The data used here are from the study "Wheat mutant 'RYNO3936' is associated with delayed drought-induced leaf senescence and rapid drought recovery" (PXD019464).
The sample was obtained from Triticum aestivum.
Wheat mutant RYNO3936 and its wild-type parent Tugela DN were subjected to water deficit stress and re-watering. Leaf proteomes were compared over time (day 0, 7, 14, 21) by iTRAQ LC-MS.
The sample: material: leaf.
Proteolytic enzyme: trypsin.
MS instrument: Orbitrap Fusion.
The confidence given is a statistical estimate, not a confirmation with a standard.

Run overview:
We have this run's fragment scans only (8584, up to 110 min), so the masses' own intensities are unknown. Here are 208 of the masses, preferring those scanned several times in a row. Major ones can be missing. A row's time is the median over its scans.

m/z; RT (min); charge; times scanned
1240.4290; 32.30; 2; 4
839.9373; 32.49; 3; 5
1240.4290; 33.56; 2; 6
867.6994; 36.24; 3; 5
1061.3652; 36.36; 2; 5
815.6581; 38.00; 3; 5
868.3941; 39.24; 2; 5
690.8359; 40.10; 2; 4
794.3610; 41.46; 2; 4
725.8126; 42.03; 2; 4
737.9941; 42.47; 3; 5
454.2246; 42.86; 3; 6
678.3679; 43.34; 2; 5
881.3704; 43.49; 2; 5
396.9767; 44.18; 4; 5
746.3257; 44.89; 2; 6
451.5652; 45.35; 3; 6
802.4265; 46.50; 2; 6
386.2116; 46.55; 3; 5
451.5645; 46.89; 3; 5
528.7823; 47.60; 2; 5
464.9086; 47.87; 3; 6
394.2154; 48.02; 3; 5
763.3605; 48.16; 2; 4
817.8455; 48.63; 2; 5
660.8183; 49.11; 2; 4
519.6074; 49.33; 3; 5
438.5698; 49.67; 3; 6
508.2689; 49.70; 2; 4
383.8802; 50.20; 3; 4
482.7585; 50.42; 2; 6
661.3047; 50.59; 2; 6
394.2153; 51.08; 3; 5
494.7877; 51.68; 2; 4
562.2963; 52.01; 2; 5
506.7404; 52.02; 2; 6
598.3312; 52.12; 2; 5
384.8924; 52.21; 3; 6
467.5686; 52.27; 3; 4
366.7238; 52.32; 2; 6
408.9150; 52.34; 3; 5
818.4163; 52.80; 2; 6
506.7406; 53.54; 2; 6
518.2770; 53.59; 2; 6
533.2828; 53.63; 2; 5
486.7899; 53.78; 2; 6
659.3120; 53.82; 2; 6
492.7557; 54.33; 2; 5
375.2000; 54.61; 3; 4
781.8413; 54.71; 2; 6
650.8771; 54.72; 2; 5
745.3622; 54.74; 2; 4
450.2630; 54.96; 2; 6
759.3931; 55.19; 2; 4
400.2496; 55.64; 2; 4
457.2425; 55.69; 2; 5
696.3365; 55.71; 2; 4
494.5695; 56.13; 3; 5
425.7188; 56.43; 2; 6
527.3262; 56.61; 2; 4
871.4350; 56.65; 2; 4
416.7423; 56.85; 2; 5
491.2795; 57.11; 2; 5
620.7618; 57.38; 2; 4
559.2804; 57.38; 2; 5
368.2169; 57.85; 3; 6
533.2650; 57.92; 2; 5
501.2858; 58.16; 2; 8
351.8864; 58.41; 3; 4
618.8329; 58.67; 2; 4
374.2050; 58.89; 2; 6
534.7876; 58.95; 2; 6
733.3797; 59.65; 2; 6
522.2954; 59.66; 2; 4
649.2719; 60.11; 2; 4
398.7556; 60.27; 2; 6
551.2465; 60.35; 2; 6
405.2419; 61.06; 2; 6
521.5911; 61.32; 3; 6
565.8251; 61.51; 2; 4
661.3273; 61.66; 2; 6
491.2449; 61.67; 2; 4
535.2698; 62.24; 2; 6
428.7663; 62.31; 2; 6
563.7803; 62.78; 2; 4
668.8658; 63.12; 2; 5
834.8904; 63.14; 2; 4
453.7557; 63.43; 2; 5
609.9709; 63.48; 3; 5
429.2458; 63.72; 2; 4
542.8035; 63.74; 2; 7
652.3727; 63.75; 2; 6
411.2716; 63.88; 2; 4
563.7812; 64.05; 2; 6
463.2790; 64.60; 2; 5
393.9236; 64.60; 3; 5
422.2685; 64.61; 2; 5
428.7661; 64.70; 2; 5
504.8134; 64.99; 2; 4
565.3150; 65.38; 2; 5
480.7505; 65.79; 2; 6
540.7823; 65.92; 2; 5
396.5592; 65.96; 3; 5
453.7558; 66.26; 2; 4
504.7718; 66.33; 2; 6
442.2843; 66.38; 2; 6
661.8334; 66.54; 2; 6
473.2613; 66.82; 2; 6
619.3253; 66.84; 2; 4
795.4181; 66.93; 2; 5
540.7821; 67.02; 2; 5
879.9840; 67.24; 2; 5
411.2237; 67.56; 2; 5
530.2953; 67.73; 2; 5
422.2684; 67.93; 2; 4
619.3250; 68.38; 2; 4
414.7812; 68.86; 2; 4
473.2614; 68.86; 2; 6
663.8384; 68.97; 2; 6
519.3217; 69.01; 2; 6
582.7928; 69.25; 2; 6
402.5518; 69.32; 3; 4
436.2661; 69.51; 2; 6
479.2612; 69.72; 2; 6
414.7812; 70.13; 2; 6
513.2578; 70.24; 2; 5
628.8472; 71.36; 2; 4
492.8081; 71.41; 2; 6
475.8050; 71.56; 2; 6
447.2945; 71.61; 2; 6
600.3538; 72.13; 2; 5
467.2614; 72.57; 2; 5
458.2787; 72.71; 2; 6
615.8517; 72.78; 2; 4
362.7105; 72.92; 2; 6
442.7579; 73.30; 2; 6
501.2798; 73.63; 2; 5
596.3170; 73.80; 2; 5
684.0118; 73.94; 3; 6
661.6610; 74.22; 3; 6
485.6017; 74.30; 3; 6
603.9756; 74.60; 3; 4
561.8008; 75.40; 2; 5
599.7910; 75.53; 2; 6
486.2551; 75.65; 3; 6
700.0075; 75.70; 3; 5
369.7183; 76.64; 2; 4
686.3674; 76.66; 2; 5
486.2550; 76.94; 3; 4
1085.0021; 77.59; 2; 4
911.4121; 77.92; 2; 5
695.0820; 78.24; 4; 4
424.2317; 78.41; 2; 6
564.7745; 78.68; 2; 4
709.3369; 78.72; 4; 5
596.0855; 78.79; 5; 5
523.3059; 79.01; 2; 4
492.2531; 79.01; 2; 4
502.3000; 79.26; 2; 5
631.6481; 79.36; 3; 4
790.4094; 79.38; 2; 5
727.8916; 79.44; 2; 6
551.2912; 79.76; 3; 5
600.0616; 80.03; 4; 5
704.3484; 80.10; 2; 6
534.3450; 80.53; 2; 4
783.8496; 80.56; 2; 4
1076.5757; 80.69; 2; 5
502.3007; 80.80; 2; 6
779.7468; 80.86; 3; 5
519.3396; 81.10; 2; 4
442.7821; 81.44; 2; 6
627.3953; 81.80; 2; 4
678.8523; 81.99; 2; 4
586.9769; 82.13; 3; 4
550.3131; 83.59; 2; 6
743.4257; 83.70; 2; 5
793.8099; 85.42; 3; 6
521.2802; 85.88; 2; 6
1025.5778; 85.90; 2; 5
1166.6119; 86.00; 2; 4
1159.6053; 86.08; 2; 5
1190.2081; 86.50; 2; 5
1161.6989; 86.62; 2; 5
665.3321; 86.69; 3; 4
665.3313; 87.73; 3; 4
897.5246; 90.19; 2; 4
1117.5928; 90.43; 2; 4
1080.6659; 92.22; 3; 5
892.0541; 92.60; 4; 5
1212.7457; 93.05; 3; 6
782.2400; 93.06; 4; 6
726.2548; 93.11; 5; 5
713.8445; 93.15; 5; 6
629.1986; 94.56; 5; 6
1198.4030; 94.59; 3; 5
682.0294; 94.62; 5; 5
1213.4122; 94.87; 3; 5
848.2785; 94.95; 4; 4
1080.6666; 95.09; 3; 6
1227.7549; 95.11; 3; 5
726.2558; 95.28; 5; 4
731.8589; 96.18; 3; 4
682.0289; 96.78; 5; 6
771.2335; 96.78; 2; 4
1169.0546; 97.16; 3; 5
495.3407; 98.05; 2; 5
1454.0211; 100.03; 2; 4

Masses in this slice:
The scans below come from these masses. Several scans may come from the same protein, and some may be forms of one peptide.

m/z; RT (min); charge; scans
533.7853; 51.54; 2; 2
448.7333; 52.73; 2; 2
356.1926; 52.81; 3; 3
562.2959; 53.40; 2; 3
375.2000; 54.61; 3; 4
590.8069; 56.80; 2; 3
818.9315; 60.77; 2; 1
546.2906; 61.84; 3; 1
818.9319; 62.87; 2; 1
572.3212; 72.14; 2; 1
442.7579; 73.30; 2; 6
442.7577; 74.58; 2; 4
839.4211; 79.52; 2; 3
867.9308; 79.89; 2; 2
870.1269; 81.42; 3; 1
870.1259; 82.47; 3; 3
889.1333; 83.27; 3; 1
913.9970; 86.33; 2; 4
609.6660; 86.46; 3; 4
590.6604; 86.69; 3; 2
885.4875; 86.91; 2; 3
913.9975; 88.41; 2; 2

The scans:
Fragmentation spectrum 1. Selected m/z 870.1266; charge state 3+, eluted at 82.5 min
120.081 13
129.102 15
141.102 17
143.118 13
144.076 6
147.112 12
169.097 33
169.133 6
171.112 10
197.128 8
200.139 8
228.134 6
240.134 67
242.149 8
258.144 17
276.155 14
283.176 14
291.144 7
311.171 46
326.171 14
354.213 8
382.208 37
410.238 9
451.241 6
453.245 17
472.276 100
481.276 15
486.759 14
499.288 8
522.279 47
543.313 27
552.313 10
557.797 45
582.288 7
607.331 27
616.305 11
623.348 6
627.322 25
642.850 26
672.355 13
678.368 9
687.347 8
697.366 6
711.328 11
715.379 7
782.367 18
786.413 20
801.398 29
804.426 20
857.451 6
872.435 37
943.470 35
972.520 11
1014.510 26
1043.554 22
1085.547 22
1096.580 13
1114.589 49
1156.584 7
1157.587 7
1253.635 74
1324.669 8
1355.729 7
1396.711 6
Fragment assignments: 147.112 y1 +K, 276.155 y2 +E, 472.276 y4 +PV, 543.313 y5 +A, 672.355 y6 +E, 801.398 y7 +E, 872.435 y8 +A, 943.470 y9 +A, 1014.510 y10 +A, 1085.547 y11 +A, 1156.584 y12 +A, 1253.635 y13 +P, 627.322 y13 2+, 1324.669 y14 +A, 171.112 b2 +LG, 499.288 b6, 804.426 b9 +SFA, 972.520 b11 +PA, 1043.554 b12 +A, 1114.589 b13 +A, 1355.729 b16 +VAA, 129.102 y1-H2O, 258.144 y2-H2O, 410.238 b5-H2O, 481.276 b6-H2O, 715.379 b8-H2O, 786.413 b9-H2O, 1096.580 b13-H2O, 143.118 a2, 141.102 internal-AP-CO, 169.097 internal-AP, 169.133 internal-PV-CO, 197.128 internal-PV, 240.134 internal-APA, 242.149 internal-AAV, 311.171 internal-APAA, 326.171 internal-PVE, 382.208 internal-PAAAA, 453.245 internal-PAAAAA, 120.081 imm(F), 1157.587 y12 iso1
Leading candidate: LGVSAASFAPAAAVAAPAAAAAEEAPVEK
Confidence: 0.99

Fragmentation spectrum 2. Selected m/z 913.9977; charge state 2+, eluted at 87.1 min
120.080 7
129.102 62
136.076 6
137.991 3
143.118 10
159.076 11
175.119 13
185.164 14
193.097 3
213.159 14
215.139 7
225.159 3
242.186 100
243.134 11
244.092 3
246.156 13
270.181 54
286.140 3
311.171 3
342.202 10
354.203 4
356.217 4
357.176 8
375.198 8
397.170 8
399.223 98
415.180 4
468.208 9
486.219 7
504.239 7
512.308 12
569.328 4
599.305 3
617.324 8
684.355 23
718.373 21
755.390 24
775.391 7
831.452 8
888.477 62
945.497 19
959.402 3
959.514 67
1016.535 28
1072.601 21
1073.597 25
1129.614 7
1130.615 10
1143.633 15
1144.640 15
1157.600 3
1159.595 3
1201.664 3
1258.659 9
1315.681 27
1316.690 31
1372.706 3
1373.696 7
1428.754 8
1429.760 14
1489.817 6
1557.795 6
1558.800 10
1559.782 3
Fragment assignments: 175.119 y1 +R, 246.156 y2 +A, 375.198 y3 +E, 504.239 y4 +E, 617.324 y5 +L, 718.373 y6 +T, 831.452 y7 +L, 888.477 y8 +G, 959.514 y9 +A, 1072.601 y10 +I, 1143.633 y11 +A, 1258.659 y12 +D, 1315.681 y13 +G, 1428.754 y14 +L, 1557.795 y15 +E, 270.181 b2 +[+57.0215]-VL, 399.223 b3 +E, 512.308 b4 +L, 569.328 b5 +G, 684.355 b6 +D, 755.390 b7 +A, 129.102 a1, 242.186 a2, 215.139 internal-LT, 243.134 internal-LE, 244.092 internal-GDA, 286.140 internal-LGD, 356.217 internal-LEL, 357.176 internal-LGDA, 415.180 internal-ELGD, 1073.597 y10 iso1, 1144.640 y11 iso1, 1316.690 y13 iso1, 1429.760 y14 iso1, 1558.800 y15 iso1
Leading candidate: [+57.0215]-VLELGDAIAGLTLEEAR
Confidence: 0.70

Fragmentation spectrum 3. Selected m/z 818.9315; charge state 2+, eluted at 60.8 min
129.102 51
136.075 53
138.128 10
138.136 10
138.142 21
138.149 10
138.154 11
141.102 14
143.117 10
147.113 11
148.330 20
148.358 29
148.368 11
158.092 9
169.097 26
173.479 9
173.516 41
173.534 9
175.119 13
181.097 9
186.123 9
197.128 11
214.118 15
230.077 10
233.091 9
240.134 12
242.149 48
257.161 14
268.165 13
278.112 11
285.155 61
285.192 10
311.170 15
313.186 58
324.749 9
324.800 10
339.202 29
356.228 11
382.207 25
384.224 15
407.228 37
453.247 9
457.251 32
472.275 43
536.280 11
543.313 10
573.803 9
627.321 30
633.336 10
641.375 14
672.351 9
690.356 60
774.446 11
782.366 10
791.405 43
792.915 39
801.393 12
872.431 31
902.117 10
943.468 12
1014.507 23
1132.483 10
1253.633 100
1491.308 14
Compared with scan 1, this peptide measures about 971.51 Da lighter. The peaks in common include that scan's y5, y6, y7, y8, y9, y10, y13 and y13 2+. Moved by the same mass: that scan's b16 to 384.224 (b5 here).
Fragment assignments: 147.113 y1 +K, 472.275 y4 +PVE, 543.313 y5 +A, 672.351 y6 +E, 801.393 y7 +E, 872.431 y8 +A, 943.468 y9 +A, 1014.507 y10 +A, 1253.633 y13 +PAA, 627.321 y13 2+, 242.149 b3 +AAV, 313.186 b4 +A, 384.224 b5 +A, 129.102 y1-H2O, 285.192 a4, 356.228 a5, 214.118 internal-AAA, 240.134 internal-AAP, 268.165 internal-APV, 285.155 internal-AAAA, 311.170 internal-AAPA, 339.202 internal-VAAP, 382.207 internal-PAAAA, 453.247 internal-PAAAAA
Leading candidate: AAVAAPAAAAAEEAPVEK
Confidence: 0.99

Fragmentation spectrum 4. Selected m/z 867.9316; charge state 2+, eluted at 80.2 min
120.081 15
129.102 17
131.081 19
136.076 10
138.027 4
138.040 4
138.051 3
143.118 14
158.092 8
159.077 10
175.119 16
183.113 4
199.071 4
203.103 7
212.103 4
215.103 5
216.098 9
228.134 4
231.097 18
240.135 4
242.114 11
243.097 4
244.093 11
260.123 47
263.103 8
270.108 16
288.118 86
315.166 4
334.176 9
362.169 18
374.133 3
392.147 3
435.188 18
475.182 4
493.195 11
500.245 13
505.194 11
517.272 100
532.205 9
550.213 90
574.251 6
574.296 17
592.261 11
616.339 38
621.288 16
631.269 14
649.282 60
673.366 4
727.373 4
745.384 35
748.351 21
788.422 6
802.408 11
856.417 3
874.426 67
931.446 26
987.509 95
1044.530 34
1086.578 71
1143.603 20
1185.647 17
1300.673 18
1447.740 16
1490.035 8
Fragment assignments: 175.119 y1 +R, 517.272 y5, 616.339 y6 +V, 745.384 y7 +E, 874.426 y8 +E, 987.509 y9 +I, 1086.578 y10 +V, 1185.647 y11 +V, 1300.673 y12 +D, 1447.740 y13 +F, 159.077 b1 +[+57.0215]-T, 288.118 b2 +E, 435.188 b3 +F, 550.213 b4 +D, 649.282 b5 +V, 748.351 b6 +V, 158.092 y1-NH3, 500.245 y5-NH3, 727.373 y7-H2O, 856.417 y8-H2O, 270.108 b2-H2O, 532.205 b4-H2O, 631.269 b5-H2O, 131.081 a1, 260.123 a2, 621.288 a5, 215.103 internal-DV, 263.103 internal-FD, 362.169 internal-FDV, 374.133 internal-EFD-H2O, 392.147 internal-EFD, 120.081 imm(F)
Leading candidate: [+57.0215]-TEFDVVIEEVPSSAR
Confidence: 0.85

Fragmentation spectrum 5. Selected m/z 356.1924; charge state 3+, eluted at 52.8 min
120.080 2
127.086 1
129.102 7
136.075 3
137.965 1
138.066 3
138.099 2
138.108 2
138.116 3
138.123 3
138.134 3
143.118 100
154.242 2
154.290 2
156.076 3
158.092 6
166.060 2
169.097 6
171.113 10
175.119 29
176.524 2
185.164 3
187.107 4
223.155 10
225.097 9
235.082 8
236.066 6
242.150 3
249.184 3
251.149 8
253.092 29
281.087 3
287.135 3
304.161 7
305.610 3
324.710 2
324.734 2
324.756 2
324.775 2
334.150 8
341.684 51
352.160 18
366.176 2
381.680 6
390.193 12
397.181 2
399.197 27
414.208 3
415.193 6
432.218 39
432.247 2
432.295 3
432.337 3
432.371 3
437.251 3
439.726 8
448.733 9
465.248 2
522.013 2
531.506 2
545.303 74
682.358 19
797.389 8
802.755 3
Fragment assignments: 175.119 y1 +R, 304.161 y2 +E, 432.218 y3 +Q, 545.303 y4 +L, 682.358 y5 +H, 341.684 y5 2+, 797.389 y6 +D, 399.197 y6 2+, 448.733 y7 2+ +V, 171.113 b2 +GL, 158.092 y1-NH3, 287.135 y2-NH3, 414.208 y3-H2O, 415.193 y3-NH3, 390.193 y6-H2O 2+, 439.726 y7-H2O 2+, 143.118 a2, 223.155 internal-HL-CO, 225.097 internal-DH-CO, 242.150 internal-LQ, 251.149 internal-HL, 253.092 internal-DH, 352.160 internal-VDH, 366.176 internal-DHL, 465.248 internal-LVDH
Leading candidate: GLVDHLQER
Confidence: 0.99

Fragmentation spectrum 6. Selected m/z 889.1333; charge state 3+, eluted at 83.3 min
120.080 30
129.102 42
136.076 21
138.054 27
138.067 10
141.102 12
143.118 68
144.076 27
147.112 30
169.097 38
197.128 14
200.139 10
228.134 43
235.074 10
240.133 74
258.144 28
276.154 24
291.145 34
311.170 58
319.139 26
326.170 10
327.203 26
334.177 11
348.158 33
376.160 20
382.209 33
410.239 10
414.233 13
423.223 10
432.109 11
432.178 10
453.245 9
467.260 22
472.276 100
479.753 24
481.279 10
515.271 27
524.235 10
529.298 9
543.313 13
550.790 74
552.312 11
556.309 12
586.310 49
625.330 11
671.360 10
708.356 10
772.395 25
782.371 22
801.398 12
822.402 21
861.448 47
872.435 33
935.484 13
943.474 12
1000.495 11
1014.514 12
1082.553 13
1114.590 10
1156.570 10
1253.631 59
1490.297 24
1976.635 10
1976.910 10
Against scan 1, this peptide measures about 57.02 Da heavier. Shared peaks include scan 1's y4, y5, y7, y8, y9, y10, y12 and y13. Moved by the same mass: scan 1's b2 to 228.134, b6 to 556.309, b9 to 861.448.
Fragment assignments: 147.112 y1 +K, 276.154 y2 +E, 472.276 y4 +PV, 543.313 y5 +A, 801.398 y7 +EE, 872.435 y8 +A, 943.474 y9 +A, 1014.514 y10 +A, 1156.570 y12 +AA, 1253.631 y13 +P, 228.134 b2 +[+57.0215]-LG, 327.203 b3 +V, 414.233 b4 +S, 556.309 b6 +AA, 861.448 b9 +SFA, 129.102 y1-H2O, 258.144 y2-H2O, 467.260 b5-H2O, 625.330 b7-H2O, 772.395 b8-H2O, 1082.553 b12-H2O, 143.118 a1, 200.139 a2, 141.102 internal-AP-CO, 169.097 internal-AP, 197.128 internal-PV, 240.133 internal-APA, 311.170 internal-APAA, 326.170 internal-PVE, 382.209 internal-PAAAA, 410.239 internal-PAAAV, 453.245 internal-PAAAAA, 481.279 internal-PAAAVA, 120.080 imm(F)
Leading candidate: [+57.0215]-LGVSAASFAPAAAVAAPAAAAAEEAPVEK
Confidence: 0.70

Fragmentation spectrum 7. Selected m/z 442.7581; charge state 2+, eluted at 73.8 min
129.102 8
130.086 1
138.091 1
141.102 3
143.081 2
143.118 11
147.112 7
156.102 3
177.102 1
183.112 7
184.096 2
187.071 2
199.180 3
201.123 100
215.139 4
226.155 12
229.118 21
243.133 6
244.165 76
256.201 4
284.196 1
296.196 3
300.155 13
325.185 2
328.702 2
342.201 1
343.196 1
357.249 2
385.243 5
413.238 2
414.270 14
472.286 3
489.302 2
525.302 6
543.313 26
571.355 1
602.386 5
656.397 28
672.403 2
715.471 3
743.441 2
Fragment assignments: 147.112 y1 +K, 244.165 y2 +P, 357.249 y3 +L, 414.270 y4 +G, 543.313 y5 +E, 656.397 y6 +I, 328.702 y6 2+, 385.243 y7 2+ +L, 229.118 b2 +DL, 342.201 b3 +I, 129.102 y1-H2O, 130.086 y1-NH3, 226.155 y2-H2O, 525.302 y5-H2O, 201.123 a2, 187.071 internal-EG, 215.139 internal-IE-CO, 243.133 internal-IE, 300.155 internal-IEG, 413.238 internal-LIEG
Leading candidate: DLIEGLPK
Confidence: 0.99

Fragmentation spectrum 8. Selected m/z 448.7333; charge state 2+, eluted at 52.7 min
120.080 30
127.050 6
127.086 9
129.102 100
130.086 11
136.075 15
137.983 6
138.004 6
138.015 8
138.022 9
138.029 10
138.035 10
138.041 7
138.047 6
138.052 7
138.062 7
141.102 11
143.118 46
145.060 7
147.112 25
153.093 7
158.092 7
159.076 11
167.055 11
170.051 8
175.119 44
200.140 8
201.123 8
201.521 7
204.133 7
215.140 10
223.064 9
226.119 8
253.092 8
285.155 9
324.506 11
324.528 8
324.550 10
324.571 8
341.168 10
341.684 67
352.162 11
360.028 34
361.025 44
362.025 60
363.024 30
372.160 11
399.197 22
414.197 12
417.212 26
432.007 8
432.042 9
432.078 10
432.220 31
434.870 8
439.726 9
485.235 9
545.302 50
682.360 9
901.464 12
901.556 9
Against scan 5, this peptide measures about 170.10 Da lighter. Shared peaks include scan 5's y1, y3, y4, y5, y5 2+ and y6 2+.
Fragment assignments: 175.119 y1 +R, 432.220 y3 +QE, 545.302 y4 +L, 682.360 y5 +H, 341.684 y5 2+, 399.197 y6 2+ +D, 352.162 b3 +VDH, 158.092 y1-NH3, 439.726 parent-H2O 2+
Leading candidate: VDHLQER
Confidence: 0.98

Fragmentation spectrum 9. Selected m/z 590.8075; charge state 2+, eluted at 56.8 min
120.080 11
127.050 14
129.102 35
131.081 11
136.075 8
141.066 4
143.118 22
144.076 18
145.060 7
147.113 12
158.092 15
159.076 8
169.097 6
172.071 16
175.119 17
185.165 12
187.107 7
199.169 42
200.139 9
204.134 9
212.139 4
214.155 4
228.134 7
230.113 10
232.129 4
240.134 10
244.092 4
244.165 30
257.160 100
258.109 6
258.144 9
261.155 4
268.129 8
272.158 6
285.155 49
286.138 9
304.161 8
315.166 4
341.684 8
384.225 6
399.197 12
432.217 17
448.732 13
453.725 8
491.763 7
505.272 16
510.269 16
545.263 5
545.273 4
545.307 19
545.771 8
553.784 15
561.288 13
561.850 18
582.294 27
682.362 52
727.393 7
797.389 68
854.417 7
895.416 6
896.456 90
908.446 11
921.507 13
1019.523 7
Against scan 8, this peptide measures about 284.15 Da heavier. Shared peaks include scan 8's y1, y3, y4, y5, y5 2+ and y6 2+.
Fragment assignments: 175.119 y1 +R, 304.161 y2 +E, 432.217 y3 +Q, 545.307 y4 +L, 682.362 y5 +H, 341.684 y5 2+, 797.389 y6 +D, 399.197 y6 2+, 896.456 y7 +V, 448.732 y7 2+, 505.272 y8 2+ +L, 172.071 b1 +[+57.0215]-N, 285.155 b2 +L, 384.225 b3 +V, 158.092 y1-NH3, 268.129 b2-NH3, 144.076 a1, 257.160 a2, 582.294 parent-NH3 2+, 230.113 internal-QE-CO, 258.109 internal-QE
Leading candidate: [+57.0215]-NLVDHLQER
Confidence: 0.85

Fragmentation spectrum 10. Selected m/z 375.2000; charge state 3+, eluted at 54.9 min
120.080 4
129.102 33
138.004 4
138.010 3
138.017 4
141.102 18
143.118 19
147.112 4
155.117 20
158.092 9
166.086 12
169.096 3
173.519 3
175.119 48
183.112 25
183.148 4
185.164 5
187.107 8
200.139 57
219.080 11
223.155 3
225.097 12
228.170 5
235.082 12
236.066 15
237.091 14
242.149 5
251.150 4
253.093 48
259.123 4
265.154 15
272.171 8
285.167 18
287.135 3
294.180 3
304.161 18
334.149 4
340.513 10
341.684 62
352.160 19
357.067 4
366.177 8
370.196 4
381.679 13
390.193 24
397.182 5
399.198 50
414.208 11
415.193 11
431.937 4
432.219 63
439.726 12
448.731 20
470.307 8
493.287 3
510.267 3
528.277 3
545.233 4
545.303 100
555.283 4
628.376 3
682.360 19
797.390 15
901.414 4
Against scan 9, the neutral mass is about 57.02 Da lighter. Shared peaks include scan 9's y2, y3, y4, y5, y5 2+, y6, y6 2+ and y7 2+.
Fragment assignments: 175.119 y1 +R, 304.161 y2 +E, 432.219 y3 +Q, 545.303 y4 +L, 682.360 y5 +H, 341.684 y5 2+, 797.390 y6 +D, 399.198 y6 2+, 448.731 y7 2+ +V, 158.092 y1-NH3, 287.135 y2-NH3, 414.208 y3-H2O, 415.193 y3-NH3, 528.277 y4-NH3, 390.193 y6-H2O 2+, 439.726 y7-H2O 2+, 200.139 a2, 223.155 internal-HL-CO, 225.097 internal-DH-CO, 242.149 internal-LQ, 251.150 internal-HL, 253.093 internal-DH, 352.160 internal-VDH, 366.177 internal-DHL
Leading candidate: NLVDHLQER
Confidence: 0.99

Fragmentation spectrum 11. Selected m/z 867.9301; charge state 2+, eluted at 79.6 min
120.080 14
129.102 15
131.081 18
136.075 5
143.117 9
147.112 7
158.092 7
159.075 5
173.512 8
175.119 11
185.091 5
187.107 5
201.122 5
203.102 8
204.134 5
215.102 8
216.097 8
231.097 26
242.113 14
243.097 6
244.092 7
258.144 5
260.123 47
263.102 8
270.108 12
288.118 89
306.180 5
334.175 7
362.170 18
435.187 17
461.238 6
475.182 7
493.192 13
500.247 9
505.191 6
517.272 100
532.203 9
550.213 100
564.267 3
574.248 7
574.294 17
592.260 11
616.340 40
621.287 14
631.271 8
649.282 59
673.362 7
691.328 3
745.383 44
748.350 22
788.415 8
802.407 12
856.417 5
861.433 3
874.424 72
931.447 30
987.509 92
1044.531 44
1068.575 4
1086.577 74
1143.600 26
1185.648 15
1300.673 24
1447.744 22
Same precursor as scan 4. Shared peaks include scan 4's y6, y7, y8, y9, y10, y11, y12 and y13.
Fragment assignments: 175.119 y1 +R, 517.272 y5, 616.340 y6 +V, 745.383 y7 +E, 874.424 y8 +E, 987.509 y9 +I, 1086.577 y10 +V, 1185.648 y11 +V, 1300.673 y12 +D, 1447.744 y13 +F, 159.075 b1 +[+57.0215]-T, 288.118 b2 +E, 435.187 b3 +F, 550.213 b4 +D, 649.282 b5 +V, 748.350 b6 +V, 861.433 b7 +I, 158.092 y1-NH3, 500.247 y5-NH3, 856.417 y8-H2O, 1068.575 y10-H2O, 270.108 b2-H2O, 532.203 b4-H2O, 631.271 b5-H2O, 131.081 a1, 260.123 a2, 621.287 a5, 185.091 internal-PS, 187.107 internal-DV-CO, 215.102 internal-DV, 263.102 internal-FD, 362.170 internal-FDV, 461.238 internal-FDVV, 120.080 imm(F)
Leading candidate: [+57.0215]-TEFDVVIEEVPSSAR
Confidence: 0.75
Alternative assignments: TE[+57.0215]FDVVIEEVPSSAR (prob. 0.10)

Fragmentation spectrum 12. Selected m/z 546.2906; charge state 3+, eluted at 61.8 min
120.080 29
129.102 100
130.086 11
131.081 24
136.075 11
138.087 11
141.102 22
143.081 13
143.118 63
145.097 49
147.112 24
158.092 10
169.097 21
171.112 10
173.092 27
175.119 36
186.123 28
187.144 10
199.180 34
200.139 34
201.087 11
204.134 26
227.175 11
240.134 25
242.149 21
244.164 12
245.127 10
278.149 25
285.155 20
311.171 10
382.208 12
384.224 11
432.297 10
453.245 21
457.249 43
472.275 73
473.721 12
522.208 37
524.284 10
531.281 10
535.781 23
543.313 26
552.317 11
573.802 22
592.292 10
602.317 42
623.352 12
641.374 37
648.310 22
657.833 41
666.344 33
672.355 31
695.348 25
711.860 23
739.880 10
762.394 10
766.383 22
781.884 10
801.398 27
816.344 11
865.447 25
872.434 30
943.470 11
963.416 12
Same neutral mass as scan 3, at another charge. The peaks in common include scan 3's b5, y1, y4, y5, y6, y7, y8 and y9.
Fragment assignments: 147.112 y1 +K, 472.275 y4 +PVE, 543.313 y5 +A, 672.355 y6 +E, 801.398 y7 +E, 872.434 y8 +A, 943.470 y9 +A, 143.081 b2 +AA, 242.149 b3 +V, 384.224 b5 +AA, 552.317 b7 +PA, 623.352 b8 +A, 129.102 y1-H2O, 130.086 y1-NH3
Leading candidate: AAVAAPAAAAAEEAPVEK
Confidence: 0.99

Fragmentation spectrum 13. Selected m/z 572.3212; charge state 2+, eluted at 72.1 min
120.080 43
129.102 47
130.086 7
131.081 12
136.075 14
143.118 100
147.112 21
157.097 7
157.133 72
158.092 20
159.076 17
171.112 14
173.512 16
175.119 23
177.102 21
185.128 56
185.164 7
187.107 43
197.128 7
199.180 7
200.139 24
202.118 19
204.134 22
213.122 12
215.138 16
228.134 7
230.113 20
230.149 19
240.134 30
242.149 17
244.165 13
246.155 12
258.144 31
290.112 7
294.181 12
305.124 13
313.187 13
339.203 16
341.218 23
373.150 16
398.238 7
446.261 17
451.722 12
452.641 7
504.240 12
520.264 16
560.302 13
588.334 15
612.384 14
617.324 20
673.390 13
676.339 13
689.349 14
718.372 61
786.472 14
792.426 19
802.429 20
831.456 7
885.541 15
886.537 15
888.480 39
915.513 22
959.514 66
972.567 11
Fragment assignments: 175.119 y1 +R, 246.155 y2 +A, 504.240 y4 +EE, 617.324 y5 +L, 718.372 y6 +T, 831.456 y7 +L, 888.480 y8 +G, 959.514 y9 +A, 185.128 b2 +AI, 313.187 b4 +AG, 158.092 y1-NH3, 157.133 a2, 242.149 internal-IAG
Leading candidate: AIAGLTLEEAR
Confidence: 0.99

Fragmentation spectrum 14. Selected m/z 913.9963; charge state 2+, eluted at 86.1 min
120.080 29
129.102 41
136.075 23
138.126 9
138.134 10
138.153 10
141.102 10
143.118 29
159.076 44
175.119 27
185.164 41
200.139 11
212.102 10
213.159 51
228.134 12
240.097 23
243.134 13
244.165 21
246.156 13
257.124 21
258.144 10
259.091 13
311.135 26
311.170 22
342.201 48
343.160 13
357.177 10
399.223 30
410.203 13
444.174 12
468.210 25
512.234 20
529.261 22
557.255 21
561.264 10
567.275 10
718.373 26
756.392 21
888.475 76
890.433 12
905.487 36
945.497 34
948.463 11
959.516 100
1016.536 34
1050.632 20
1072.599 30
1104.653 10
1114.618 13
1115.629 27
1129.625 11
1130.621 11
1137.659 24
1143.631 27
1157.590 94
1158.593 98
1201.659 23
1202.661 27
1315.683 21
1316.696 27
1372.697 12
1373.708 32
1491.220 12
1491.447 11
Compared with scan 13, the neutral mass is about 683.35 Da heavier. The peaks in common include that scan's y1, y2, y6, y8 and y9.
Fragment assignments: 175.119 y1 +R, 246.156 y2 +A, 718.373 y6, 888.475 y8 +GL, 959.516 y9 +A, 1072.599 y10 +I, 1143.631 y11 +A, 1315.683 y12 +D[+57.0215], 1372.697 y13 +G, 213.159 b2 +VL, 342.201 b3 +E, 185.164 a2, 905.487 parent-NH3 2+, 343.160 internal-LGD[+57.0215], 357.177 internal-D[+57.0215]AI, 1316.696 y12 iso1
Leading candidate: VLELGD[+57.0215]AIAGLTLEEAR
Confidence: 0.70

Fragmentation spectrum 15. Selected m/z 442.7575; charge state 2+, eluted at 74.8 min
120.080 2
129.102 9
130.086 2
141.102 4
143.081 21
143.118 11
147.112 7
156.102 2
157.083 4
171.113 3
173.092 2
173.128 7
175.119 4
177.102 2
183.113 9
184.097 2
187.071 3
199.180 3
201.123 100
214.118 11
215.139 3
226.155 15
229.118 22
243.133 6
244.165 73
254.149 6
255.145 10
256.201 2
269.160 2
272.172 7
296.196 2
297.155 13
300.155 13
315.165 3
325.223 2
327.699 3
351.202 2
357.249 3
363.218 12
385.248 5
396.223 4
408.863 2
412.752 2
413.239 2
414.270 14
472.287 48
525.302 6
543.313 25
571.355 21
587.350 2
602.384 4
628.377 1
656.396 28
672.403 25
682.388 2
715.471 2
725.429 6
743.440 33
Same precursor as scan 7. Recurring here: scan 7's b2, y1, y2, y3, y4, y5, y6 and y7 2+.
Fragment assignments: 147.112 y1 +K, 244.165 y2 +P, 357.249 y3 +L, 414.270 y4 +G, 543.313 y5 +E, 656.396 y6 +I, 385.248 y7 2+ +L, 229.118 b2 +DL, 129.102 y1-H2O, 130.086 y1-NH3, 226.155 y2-H2O, 525.302 y5-H2O, 201.123 a2, 143.118 internal-GL-CO, 171.113 internal-GL, 187.071 internal-EG, 215.139 internal-IE-CO, 243.133 internal-IE, 300.155 internal-IEG, 413.239 internal-LIEG
Leading candidate: DLIEGLPK
Confidence: 0.99

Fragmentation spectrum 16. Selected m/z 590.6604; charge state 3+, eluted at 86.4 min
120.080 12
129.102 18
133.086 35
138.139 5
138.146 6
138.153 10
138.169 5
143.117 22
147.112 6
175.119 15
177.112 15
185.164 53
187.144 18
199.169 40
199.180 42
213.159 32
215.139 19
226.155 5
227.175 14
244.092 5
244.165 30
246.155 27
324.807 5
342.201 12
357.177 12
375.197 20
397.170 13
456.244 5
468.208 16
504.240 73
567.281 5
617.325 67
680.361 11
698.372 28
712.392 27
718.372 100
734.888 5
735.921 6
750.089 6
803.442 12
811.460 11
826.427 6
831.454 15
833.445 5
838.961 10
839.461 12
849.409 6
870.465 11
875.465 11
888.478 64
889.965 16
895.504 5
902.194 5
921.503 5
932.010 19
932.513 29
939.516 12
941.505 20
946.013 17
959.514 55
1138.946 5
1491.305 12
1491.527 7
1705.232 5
Compared with scan 13, this peptide measures about 626.33 Da heavier. The peaks in common include that scan's y1, y2, y4, y5, y6, y7, y8 and y9. Shifted by that mass: scan 13's b2 to 811.460 (b8 here), b4 to 939.516 (b10 here).
Fragment assignments: 175.119 y1 +R, 246.155 y2 +A, 375.197 y3 +E, 504.240 y4 +E, 617.325 y5 +L, 718.372 y6 +T, 831.454 y7 +L, 888.478 y8 +G, 959.514 y9 +A, 213.159 b2 +VL, 342.201 b3 +E, 698.372 b7, 811.460 b8 +I, 939.516 b10 +AG, 870.465 y8-H2O, 941.505 y9-H2O, 680.361 b7-H2O, 921.503 b10-H2O, 185.164 a2, 187.144 internal-LT-CO, 215.139 internal-LT, 244.092 internal-GDA, 357.177 internal-LGDA
Leading candidate: VLELGDAIAGLTLEEAR
Confidence: 0.99

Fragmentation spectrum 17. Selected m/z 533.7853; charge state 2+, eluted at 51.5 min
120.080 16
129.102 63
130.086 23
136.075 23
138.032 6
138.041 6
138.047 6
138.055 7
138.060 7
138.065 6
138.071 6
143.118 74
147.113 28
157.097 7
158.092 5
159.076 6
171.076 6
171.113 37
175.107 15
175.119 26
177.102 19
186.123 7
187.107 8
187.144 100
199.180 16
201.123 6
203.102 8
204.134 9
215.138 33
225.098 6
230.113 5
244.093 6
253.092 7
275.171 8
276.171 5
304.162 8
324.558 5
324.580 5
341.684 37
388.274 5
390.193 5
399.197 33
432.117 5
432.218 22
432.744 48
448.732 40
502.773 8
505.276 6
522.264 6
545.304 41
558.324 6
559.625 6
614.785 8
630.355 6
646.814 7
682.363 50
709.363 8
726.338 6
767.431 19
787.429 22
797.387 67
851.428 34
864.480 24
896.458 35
Same neutral mass as scan 5, in a different charge state. Recurring here: scan 5's y2, y3, y4, y5, y5 2+, y6, y6 2+ and y7 2+.
Fragment assignments: 175.119 y1 +R, 304.162 y2 +E, 432.218 y3 +Q, 545.304 y4 +L, 682.363 y5 +H, 341.684 y5 2+, 797.387 y6 +D, 399.197 y6 2+, 896.458 y7 +V, 448.732 y7 2+, 505.276 y8 2+ +L, 171.113 b2 +GL, 522.264 b5 +VDH, 158.092 y1-NH3, 390.193 y6-H2O 2+, 143.118 a2, 225.098 internal-DH-CO, 253.092 internal-DH
Leading candidate: GLVDHLQER
Confidence: 0.99

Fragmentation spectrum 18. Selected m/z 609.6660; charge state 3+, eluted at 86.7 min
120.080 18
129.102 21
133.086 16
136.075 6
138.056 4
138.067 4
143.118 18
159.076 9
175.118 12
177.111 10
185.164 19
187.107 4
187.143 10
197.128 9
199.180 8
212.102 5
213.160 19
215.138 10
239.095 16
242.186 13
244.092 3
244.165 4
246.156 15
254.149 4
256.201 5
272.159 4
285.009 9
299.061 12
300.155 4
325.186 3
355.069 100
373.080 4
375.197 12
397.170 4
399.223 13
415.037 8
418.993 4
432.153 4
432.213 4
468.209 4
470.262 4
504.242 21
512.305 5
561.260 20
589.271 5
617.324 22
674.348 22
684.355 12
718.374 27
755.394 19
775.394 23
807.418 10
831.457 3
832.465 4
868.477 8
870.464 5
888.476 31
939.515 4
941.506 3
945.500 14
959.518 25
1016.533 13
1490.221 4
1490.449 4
Against scan 16, this peptide measures about 57.02 Da heavier. Recurring here: that scan's y2, y3, y4, y5, y6, y7, y8 and y9. Moved by the same mass: scan 16's b3 to 399.223, b7 to 755.394, b8 to 868.477.
Fragment assignments: 175.118 y1 +R, 246.156 y2 +A, 375.197 y3 +E, 504.242 y4 +E, 617.324 y5 +L, 718.374 y6 +T, 831.457 y7 +L, 888.476 y8 +G, 959.518 y9 +A, 213.160 b2 +VL, 399.223 b3 +E[+57.0215], 512.305 b4 +L, 684.355 b6 +GD, 755.394 b7 +A, 868.477 b8 +I, 939.515 b9 +A, 870.464 y8-H2O, 941.506 y9-H2O, 185.164 a2, 244.092 internal-GDA, 254.149 internal-GLT-H2O, 272.159 internal-GLT, 300.155 internal-DAI, 470.262 internal-LE[+57.0215]LG
Leading candidate: VLE[+57.0215]LGDAIAGLTLEEAR
Confidence: 0.65
Alternative assignments: [+57.0215]-VLELGDAIAGLTLEEAR (prob. 0.10)

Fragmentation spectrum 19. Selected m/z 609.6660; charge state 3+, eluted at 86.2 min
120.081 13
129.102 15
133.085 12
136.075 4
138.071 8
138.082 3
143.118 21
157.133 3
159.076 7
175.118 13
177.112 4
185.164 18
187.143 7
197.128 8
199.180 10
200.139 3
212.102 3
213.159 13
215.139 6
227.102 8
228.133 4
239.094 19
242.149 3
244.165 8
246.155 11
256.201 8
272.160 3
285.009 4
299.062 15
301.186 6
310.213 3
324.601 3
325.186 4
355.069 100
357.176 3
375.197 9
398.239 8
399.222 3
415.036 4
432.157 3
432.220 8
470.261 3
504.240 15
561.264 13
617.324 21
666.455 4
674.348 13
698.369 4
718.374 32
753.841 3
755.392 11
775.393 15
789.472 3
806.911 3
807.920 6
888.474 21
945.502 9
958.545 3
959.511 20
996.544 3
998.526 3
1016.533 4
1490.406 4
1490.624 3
Against scan 16, the neutral mass is about 57.02 Da heavier. The peaks in common include scan 16's y1, y2, y3, y4, y5, y6, y8 and y9. Moved by the same mass: that scan's b3 to 399.222, b7 to 755.392.
Fragment assignments: 175.118 y1 +R, 246.155 y2 +A, 375.197 y3 +E, 504.240 y4 +E, 617.324 y5 +L, 718.374 y6 +T, 888.474 y8 +GL, 959.511 y9 +A, 807.920 y15 2+, 213.159 b2 +VL, 399.222 b3 +E[+57.0215], 755.392 b7, 185.164 a2, 242.149 internal-IAG, 272.160 internal-GLT, 357.176 internal-E[+57.0215]LG, 470.261 internal-LE[+57.0215]LG
Leading candidate: VLE[+57.0215]LGDAIAGLTLEEAR
Confidence: 0.60

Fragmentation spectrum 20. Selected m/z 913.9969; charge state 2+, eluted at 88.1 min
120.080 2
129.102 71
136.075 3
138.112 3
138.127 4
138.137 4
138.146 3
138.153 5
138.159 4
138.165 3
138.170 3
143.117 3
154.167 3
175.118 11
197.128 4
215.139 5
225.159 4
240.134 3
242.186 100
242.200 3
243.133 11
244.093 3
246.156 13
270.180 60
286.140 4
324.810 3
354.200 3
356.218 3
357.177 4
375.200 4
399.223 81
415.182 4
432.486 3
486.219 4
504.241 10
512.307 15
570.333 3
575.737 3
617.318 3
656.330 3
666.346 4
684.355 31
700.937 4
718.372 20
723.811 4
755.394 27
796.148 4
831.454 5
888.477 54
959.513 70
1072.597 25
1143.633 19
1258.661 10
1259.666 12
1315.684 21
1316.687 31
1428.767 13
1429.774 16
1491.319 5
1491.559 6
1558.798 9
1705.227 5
Compared with scan 16, the neutral mass is about 57.02 Da heavier. The peaks in common include that scan's y2, y3, y4, y5, y6, y7, y8 and y9. Moved by the same mass: scan 16's b2 to 270.180, b3 to 399.223, b7 to 755.394.
Fragment assignments: 175.118 y1 +R, 246.156 y2 +A, 375.200 y3 +E, 504.241 y4 +E, 617.318 y5 +L, 718.372 y6 +T, 831.454 y7 +L, 888.477 y8 +G, 959.513 y9 +A, 1072.597 y10 +I, 1143.633 y11 +A, 1258.661 y12 +D, 1315.684 y13 +G, 1428.767 y14 +L, 270.180 b2 +[+57.0215]-VL, 399.223 b3 +E, 512.307 b4 +L, 684.355 b6 +GD, 755.394 b7 +A, 666.346 b6-H2O, 129.102 a1, 242.186 a2, 197.128 internal-LT-H2O, 215.139 internal-LT, 243.133 internal-LE, 244.093 internal-GDA, 286.140 internal-LGD, 356.218 internal-LEL, 357.177 internal-LGDA, 415.182 internal-ELGD, 1259.666 y12 iso1, 1316.687 y13 iso1, 1429.774 y14 iso1
Leading candidate: [+57.0215]-VLELGDAIAGLTLEEAR
Confidence: 0.75

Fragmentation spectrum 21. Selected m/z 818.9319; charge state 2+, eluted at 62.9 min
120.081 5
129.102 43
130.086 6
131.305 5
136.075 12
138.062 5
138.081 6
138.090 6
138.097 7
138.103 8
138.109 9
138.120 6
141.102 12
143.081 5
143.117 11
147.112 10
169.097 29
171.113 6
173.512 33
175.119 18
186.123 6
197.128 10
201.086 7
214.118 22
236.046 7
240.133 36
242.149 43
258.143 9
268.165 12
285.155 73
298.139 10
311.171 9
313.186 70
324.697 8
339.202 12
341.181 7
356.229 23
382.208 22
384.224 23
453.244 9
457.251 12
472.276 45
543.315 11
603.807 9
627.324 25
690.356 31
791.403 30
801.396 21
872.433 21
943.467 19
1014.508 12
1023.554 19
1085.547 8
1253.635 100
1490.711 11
The same neutral mass as scan 12, at another charge. Recurring here: that scan's b3, b5, y1, y4, y5, y7, y8 and y9.
Fragment assignments: 147.112 y1 +K, 472.276 y4 +PVE, 543.315 y5 +A, 801.396 y7 +EE, 872.433 y8 +A, 943.467 y9 +A, 1014.508 y10 +A, 1085.547 y11 +A, 1253.635 y13 +PA, 627.324 y13 2+, 143.081 b2 +AA, 242.149 b3 +V, 313.186 b4 +A, 384.224 b5 +A, 129.102 y1-H2O, 130.086 y1-NH3, 258.143 y2-H2O, 356.229 a5, 141.102 internal-AP-CO, 143.117 internal-AV-CO, 169.097 internal-AP, 171.113 internal-AV, 197.128 internal-PV, 201.086 internal-AE, 214.118 internal-AAA, 240.133 internal-AAP, 268.165 internal-APV, 285.155 internal-AAAA, 298.139 internal-EAP, 311.171 internal-AAPA, 339.202 internal-VAAP, 382.208 internal-PAAAA, 453.244 internal-PAAAAA
Leading candidate: AAVAAPAAAAAEEAPVEK
Confidence: 0.99

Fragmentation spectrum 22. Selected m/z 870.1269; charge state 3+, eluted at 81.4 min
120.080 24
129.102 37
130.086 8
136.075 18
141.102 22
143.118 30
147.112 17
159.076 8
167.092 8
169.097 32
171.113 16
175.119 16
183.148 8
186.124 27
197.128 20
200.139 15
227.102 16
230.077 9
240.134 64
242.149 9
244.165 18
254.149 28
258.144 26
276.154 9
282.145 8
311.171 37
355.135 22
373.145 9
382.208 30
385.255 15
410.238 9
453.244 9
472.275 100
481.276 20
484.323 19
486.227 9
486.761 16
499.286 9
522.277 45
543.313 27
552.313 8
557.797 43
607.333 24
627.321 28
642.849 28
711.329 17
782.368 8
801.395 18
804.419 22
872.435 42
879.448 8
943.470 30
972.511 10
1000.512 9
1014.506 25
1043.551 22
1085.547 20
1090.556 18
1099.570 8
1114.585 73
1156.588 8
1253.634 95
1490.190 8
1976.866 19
Same precursor as scan 1. Recurring here: that scan's y7, y8, y9, y10, y11, y12, y13 and y13 2+.
Fragment assignments: 147.112 y1 +K, 276.154 y2 +E, 472.275 y4 +PV, 543.313 y5 +A, 801.395 y7 +EE, 872.435 y8 +A, 943.470 y9 +A, 1014.506 y10 +A, 1085.547 y11 +A, 1156.588 y12 +A, 1253.634 y13 +P, 627.321 y13 2+, 171.113 b2 +LG, 499.286 b6, 804.419 b9 +SFA, 972.511 b11 +PA, 1043.551 b12 +A, 1114.585 b13 +A, 129.102 y1-H2O, 130.086 y1-NH3, 258.144 y2-H2O, 410.238 b5-H2O, 481.276 b6-H2O, 143.118 a2, 141.102 internal-AP-CO, 159.076 internal-SA, 169.097 internal-AP, 197.128 internal-PV, 240.134 internal-APA, 242.149 internal-AAV, 311.171 internal-APAA, 382.208 internal-PAAAA, 453.244 internal-PAAAAA, 120.080 imm(F)
Leading candidate: LGVSAASFAPAAAVAAPAAAAAEEAPVEK
Confidence: 0.99

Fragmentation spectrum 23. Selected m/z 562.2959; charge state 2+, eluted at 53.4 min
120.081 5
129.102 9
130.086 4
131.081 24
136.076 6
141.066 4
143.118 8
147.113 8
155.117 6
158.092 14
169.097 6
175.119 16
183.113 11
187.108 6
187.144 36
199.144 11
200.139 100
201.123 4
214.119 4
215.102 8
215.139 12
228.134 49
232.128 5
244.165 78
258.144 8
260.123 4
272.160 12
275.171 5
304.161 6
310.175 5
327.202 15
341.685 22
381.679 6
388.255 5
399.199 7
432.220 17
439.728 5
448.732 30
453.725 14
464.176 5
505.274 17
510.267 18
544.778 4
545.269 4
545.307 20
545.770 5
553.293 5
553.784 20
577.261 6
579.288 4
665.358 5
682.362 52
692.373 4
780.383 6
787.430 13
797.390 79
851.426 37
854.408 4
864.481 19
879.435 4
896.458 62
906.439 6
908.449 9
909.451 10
Same neutral mass as scan 10, at another charge. Shared peaks include scan 10's y2, y3, y4, y5, y5 2+, y6, y6 2+ and y7 2+.
Fragment assignments: 175.119 y1 +R, 304.161 y2 +E, 432.220 y3 +Q, 545.307 y4 +L, 682.362 y5 +H, 341.685 y5 2+, 797.390 y6 +D, 399.199 y6 2+, 896.458 y7 +V, 448.732 y7 2+, 505.274 y8 2+ +L, 228.134 b2 +NL, 327.202 b3 +V, 579.288 b5 +DH, 692.373 b6 +L, 158.092 y1-NH3, 879.435 y7-NH3, 439.728 y7-H2O 2+, 310.175 b3-NH3, 200.139 a2, 553.293 parent-H2O 2+, 553.784 parent-NH3 2+, 187.108 internal-VD-CO, 215.102 internal-VD
Leading candidate: NLVDHLQER
Confidence: 0.99

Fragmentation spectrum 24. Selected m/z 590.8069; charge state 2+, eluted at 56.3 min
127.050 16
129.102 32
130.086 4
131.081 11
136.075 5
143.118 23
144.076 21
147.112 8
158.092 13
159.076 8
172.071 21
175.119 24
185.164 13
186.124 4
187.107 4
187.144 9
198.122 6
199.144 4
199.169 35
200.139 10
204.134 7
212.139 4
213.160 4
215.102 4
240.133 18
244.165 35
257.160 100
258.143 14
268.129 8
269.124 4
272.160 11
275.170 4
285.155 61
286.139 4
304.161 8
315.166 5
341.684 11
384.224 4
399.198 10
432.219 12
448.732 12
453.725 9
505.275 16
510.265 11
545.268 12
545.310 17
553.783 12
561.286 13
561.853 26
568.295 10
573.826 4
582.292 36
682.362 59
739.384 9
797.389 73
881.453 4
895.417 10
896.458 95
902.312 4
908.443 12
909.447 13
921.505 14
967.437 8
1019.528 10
Same precursor as scan 9. The peaks in common include scan 9's y3, y5, y5 2+, y6, y6 2+, y7, y7 2+ and y8 2+.
Fragment assignments: 175.119 y1 +R, 304.161 y2 +E, 432.219 y3 +Q, 682.362 y5 +HL, 341.684 y5 2+, 797.389 y6 +D, 399.198 y6 2+, 896.458 y7 +V, 448.732 y7 2+, 505.275 y8 2+ +L, 172.071 b1 +[+57.0215]-N, 285.155 b2 +L, 384.224 b3 +V, 158.092 y1-NH3, 268.129 b2-NH3, 144.076 a1, 257.160 a2, 582.292 parent-NH3 2+, 185.164 internal-LV-CO, 187.107 internal-VD-CO, 213.160 internal-LV, 215.102 internal-VD
Leading candidate: [+57.0215]-NLVDHLQER
Confidence: 0.85

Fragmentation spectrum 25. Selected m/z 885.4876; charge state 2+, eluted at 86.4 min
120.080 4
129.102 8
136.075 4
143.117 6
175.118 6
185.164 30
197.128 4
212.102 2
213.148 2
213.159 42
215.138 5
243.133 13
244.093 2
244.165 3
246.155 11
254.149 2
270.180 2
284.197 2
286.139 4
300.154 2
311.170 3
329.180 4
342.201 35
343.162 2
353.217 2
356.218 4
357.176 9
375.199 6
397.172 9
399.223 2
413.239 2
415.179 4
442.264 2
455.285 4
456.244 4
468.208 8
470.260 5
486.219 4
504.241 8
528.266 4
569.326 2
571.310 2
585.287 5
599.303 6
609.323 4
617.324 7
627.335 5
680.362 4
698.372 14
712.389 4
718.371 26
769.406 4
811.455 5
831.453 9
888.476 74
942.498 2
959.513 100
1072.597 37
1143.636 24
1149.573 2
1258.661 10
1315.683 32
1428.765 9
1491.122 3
Same neutral mass as scan 16, in a different charge state and at about the same time. Recurring here: scan 16's y2, y3, y4, y5, y6, y7, y8 and y9.
Fragment assignments: 175.118 y1 +R, 246.155 y2 +A, 375.199 y3 +E, 504.241 y4 +E, 617.324 y5 +L, 718.371 y6 +T, 831.453 y7 +L, 888.476 y8 +G, 959.513 y9 +A, 1072.597 y10 +I, 1143.636 y11 +A, 1258.661 y12 +D, 1315.683 y13 +G, 1428.765 y14 +L, 213.159 b2 +VL, 342.201 b3 +E, 455.285 b4 +L, 627.335 b6 +GD, 698.372 b7 +A, 811.455 b8 +I, 609.323 b6-H2O, 680.362 b7-H2O, 185.164 a2, 197.128 internal-LT-H2O, 215.138 internal-LT, 243.133 internal-LE, 244.093 internal-GDA, 286.139 internal-LGD, 300.154 internal-ELG, 356.218 internal-LEL, 357.176 internal-LGDA, 413.239 internal-LELG, 415.179 internal-ELGD
Leading candidate: VLELGDAIAGLTLEEAR
Confidence: 0.99

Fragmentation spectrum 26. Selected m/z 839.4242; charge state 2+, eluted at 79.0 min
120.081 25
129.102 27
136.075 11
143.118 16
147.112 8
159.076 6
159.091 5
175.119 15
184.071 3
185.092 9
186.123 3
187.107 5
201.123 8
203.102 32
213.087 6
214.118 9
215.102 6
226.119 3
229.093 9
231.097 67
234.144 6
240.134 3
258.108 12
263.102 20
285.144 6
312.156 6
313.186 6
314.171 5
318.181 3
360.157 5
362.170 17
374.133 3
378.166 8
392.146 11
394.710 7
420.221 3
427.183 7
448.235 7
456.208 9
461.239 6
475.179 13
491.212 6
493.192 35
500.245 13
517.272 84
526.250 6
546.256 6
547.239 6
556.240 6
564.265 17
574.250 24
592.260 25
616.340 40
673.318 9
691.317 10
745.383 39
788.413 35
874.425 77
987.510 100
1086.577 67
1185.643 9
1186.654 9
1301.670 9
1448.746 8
Against scan 4, this peptide measures about 57.01 Da lighter. Recurring here: scan 4's y1, y5, y6, y7, y8, y9, y10 and y11. Moved by the same mass: that scan's b2 to 231.097, b3 to 378.166, b4 to 493.192, b5 to 592.260.
Fragment assignments: 175.119 y1 +R, 420.221 y4 +SSA, 517.272 y5 +P, 616.340 y6 +V, 745.383 y7 +E, 874.425 y8 +E, 987.510 y9 +I, 1086.577 y10 +V, 1185.643 y11 +V, 231.097 b2 +TE, 378.166 b3 +F, 493.192 b4 +D, 592.260 b5 +V, 500.245 y5-NH3, 213.087 b2-H2O, 360.157 b3-H2O, 475.179 b4-H2O, 574.250 b5-H2O, 673.318 b6-H2O, 203.102 a2, 564.265 a5, 159.076 internal-SA, 185.092 internal-PS, 187.107 internal-DV-CO, 215.102 internal-DV, 263.102 internal-FD, 314.171 internal-DVV, 362.170 internal-FDV, 374.133 internal-EFD-H2O, 392.146 internal-EFD, 461.239 internal-FDVV, 491.212 internal-EFDV, 120.081 imm(F), 1186.654 y11 iso1
Leading candidate: TEFDVVIEEVPSSAR
Confidence: 0.99

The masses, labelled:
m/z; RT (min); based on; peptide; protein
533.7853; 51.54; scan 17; GLVDHLQER; a variant or close relative of 50S ribosomal protein L12, chloroplastic (A0A9R1JN01)
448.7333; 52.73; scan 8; VDHLQER; 50S ribosomal protein L12, chloroplastic (A0A9R1JN01)
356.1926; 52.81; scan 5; GLVDHLQER; a variant or close relative of 50S ribosomal protein L12, chloroplastic (A0A9R1JN01)
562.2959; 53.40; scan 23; NLVDHLQER; 50S ribosomal protein L12, chloroplastic (A0A9R1JN01)
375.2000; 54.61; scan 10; NLVDHLQER; 50S ribosomal protein L12, chloroplastic (A0A9R1JN01)
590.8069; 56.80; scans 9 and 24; [+57.0215]-NLVDHLQER; 50S ribosomal protein L12, chloroplastic (A0A9R1JN01)
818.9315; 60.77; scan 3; AAVAAPAAAAAEEAPVEK; 50S ribosomal protein L12, chloroplastic (A0A9R1JN01)
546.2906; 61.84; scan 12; AAVAAPAAAAAEEAPVEK; 50S ribosomal protein L12, chloroplastic (A0A9R1JN01)
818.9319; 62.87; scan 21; AAVAAPAAAAAEEAPVEK; 50S ribosomal protein L12, chloroplastic (A0A9R1JN01)
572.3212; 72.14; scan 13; AIAGLTLEEAR; 50S ribosomal protein L12, chloroplastic (A0A9R1JN01)
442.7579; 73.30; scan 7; DLIEGLPK; 50S ribosomal protein L12, chloroplastic (A0A9R1JN01)
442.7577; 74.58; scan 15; DLIEGLPK; 50S ribosomal protein L12, chloroplastic (A0A9R1JN01)
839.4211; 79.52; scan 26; TEFDVVIEEVPSSAR; 50S ribosomal protein L12, chloroplastic (A0A9R1JN01)
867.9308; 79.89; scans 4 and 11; [+57.0215]-TEFDVVIEEVPSSAR; 50S ribosomal protein L12, chloroplastic (A0A9R1JN01)
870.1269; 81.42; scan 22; LGVSAASFAPAAAVAAPAAAAAEEAPVEK; 50S ribosomal protein L12, chloroplastic (A0A9R1JN01)
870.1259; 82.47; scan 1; LGVSAASFAPAAAVAAPAAAAAEEAPVEK; 50S ribosomal protein L12, chloroplastic (A0A9R1JN01)
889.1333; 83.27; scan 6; [+57.0215]-LGVSAASFAPAAAVAAPAAAAAEEAPVEK (uncertain); 50S ribosomal protein L12, chloroplastic (A0A9R1JN01), if the peptide is right
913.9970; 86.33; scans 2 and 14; VLELGD[+57.0215]AIAGLTLEEAR (uncertain); 50S ribosomal protein L12, chloroplastic (A0A9R1JN01), if the peptide is right
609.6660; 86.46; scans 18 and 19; VLE[+57.0215]LGDAIAGLTLEEAR (uncertain); 50S ribosomal protein L12, chloroplastic (A0A9R1JN01), if the peptide is right
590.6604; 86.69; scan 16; VLELGDAIAGLTLEEAR; 50S ribosomal protein L12, chloroplastic (A0A9R1JN01)
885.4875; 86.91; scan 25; VLELGDAIAGLTLEEAR; 50S ribosomal protein L12, chloroplastic (A0A9R1JN01)
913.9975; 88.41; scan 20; [+57.0215]-VLELGDAIAGLTLEEAR (uncertain); 50S ribosomal protein L12, chloroplastic (A0A9R1JN01), if the peptide is right

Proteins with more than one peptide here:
- Scans 1, 3, 4, 5, 7, 8, 9, 10, 11, 12, 13, 15, 16, 17, 21, 22, 23, 24, 25 and 26: 9 peptides of 50S ribosomal protein L12, chloroplastic (CFC21_035676, A0A9R1JN01) or of its close relatives. Scans 2, 6, 14, 18, 19 and 20 may belong here too.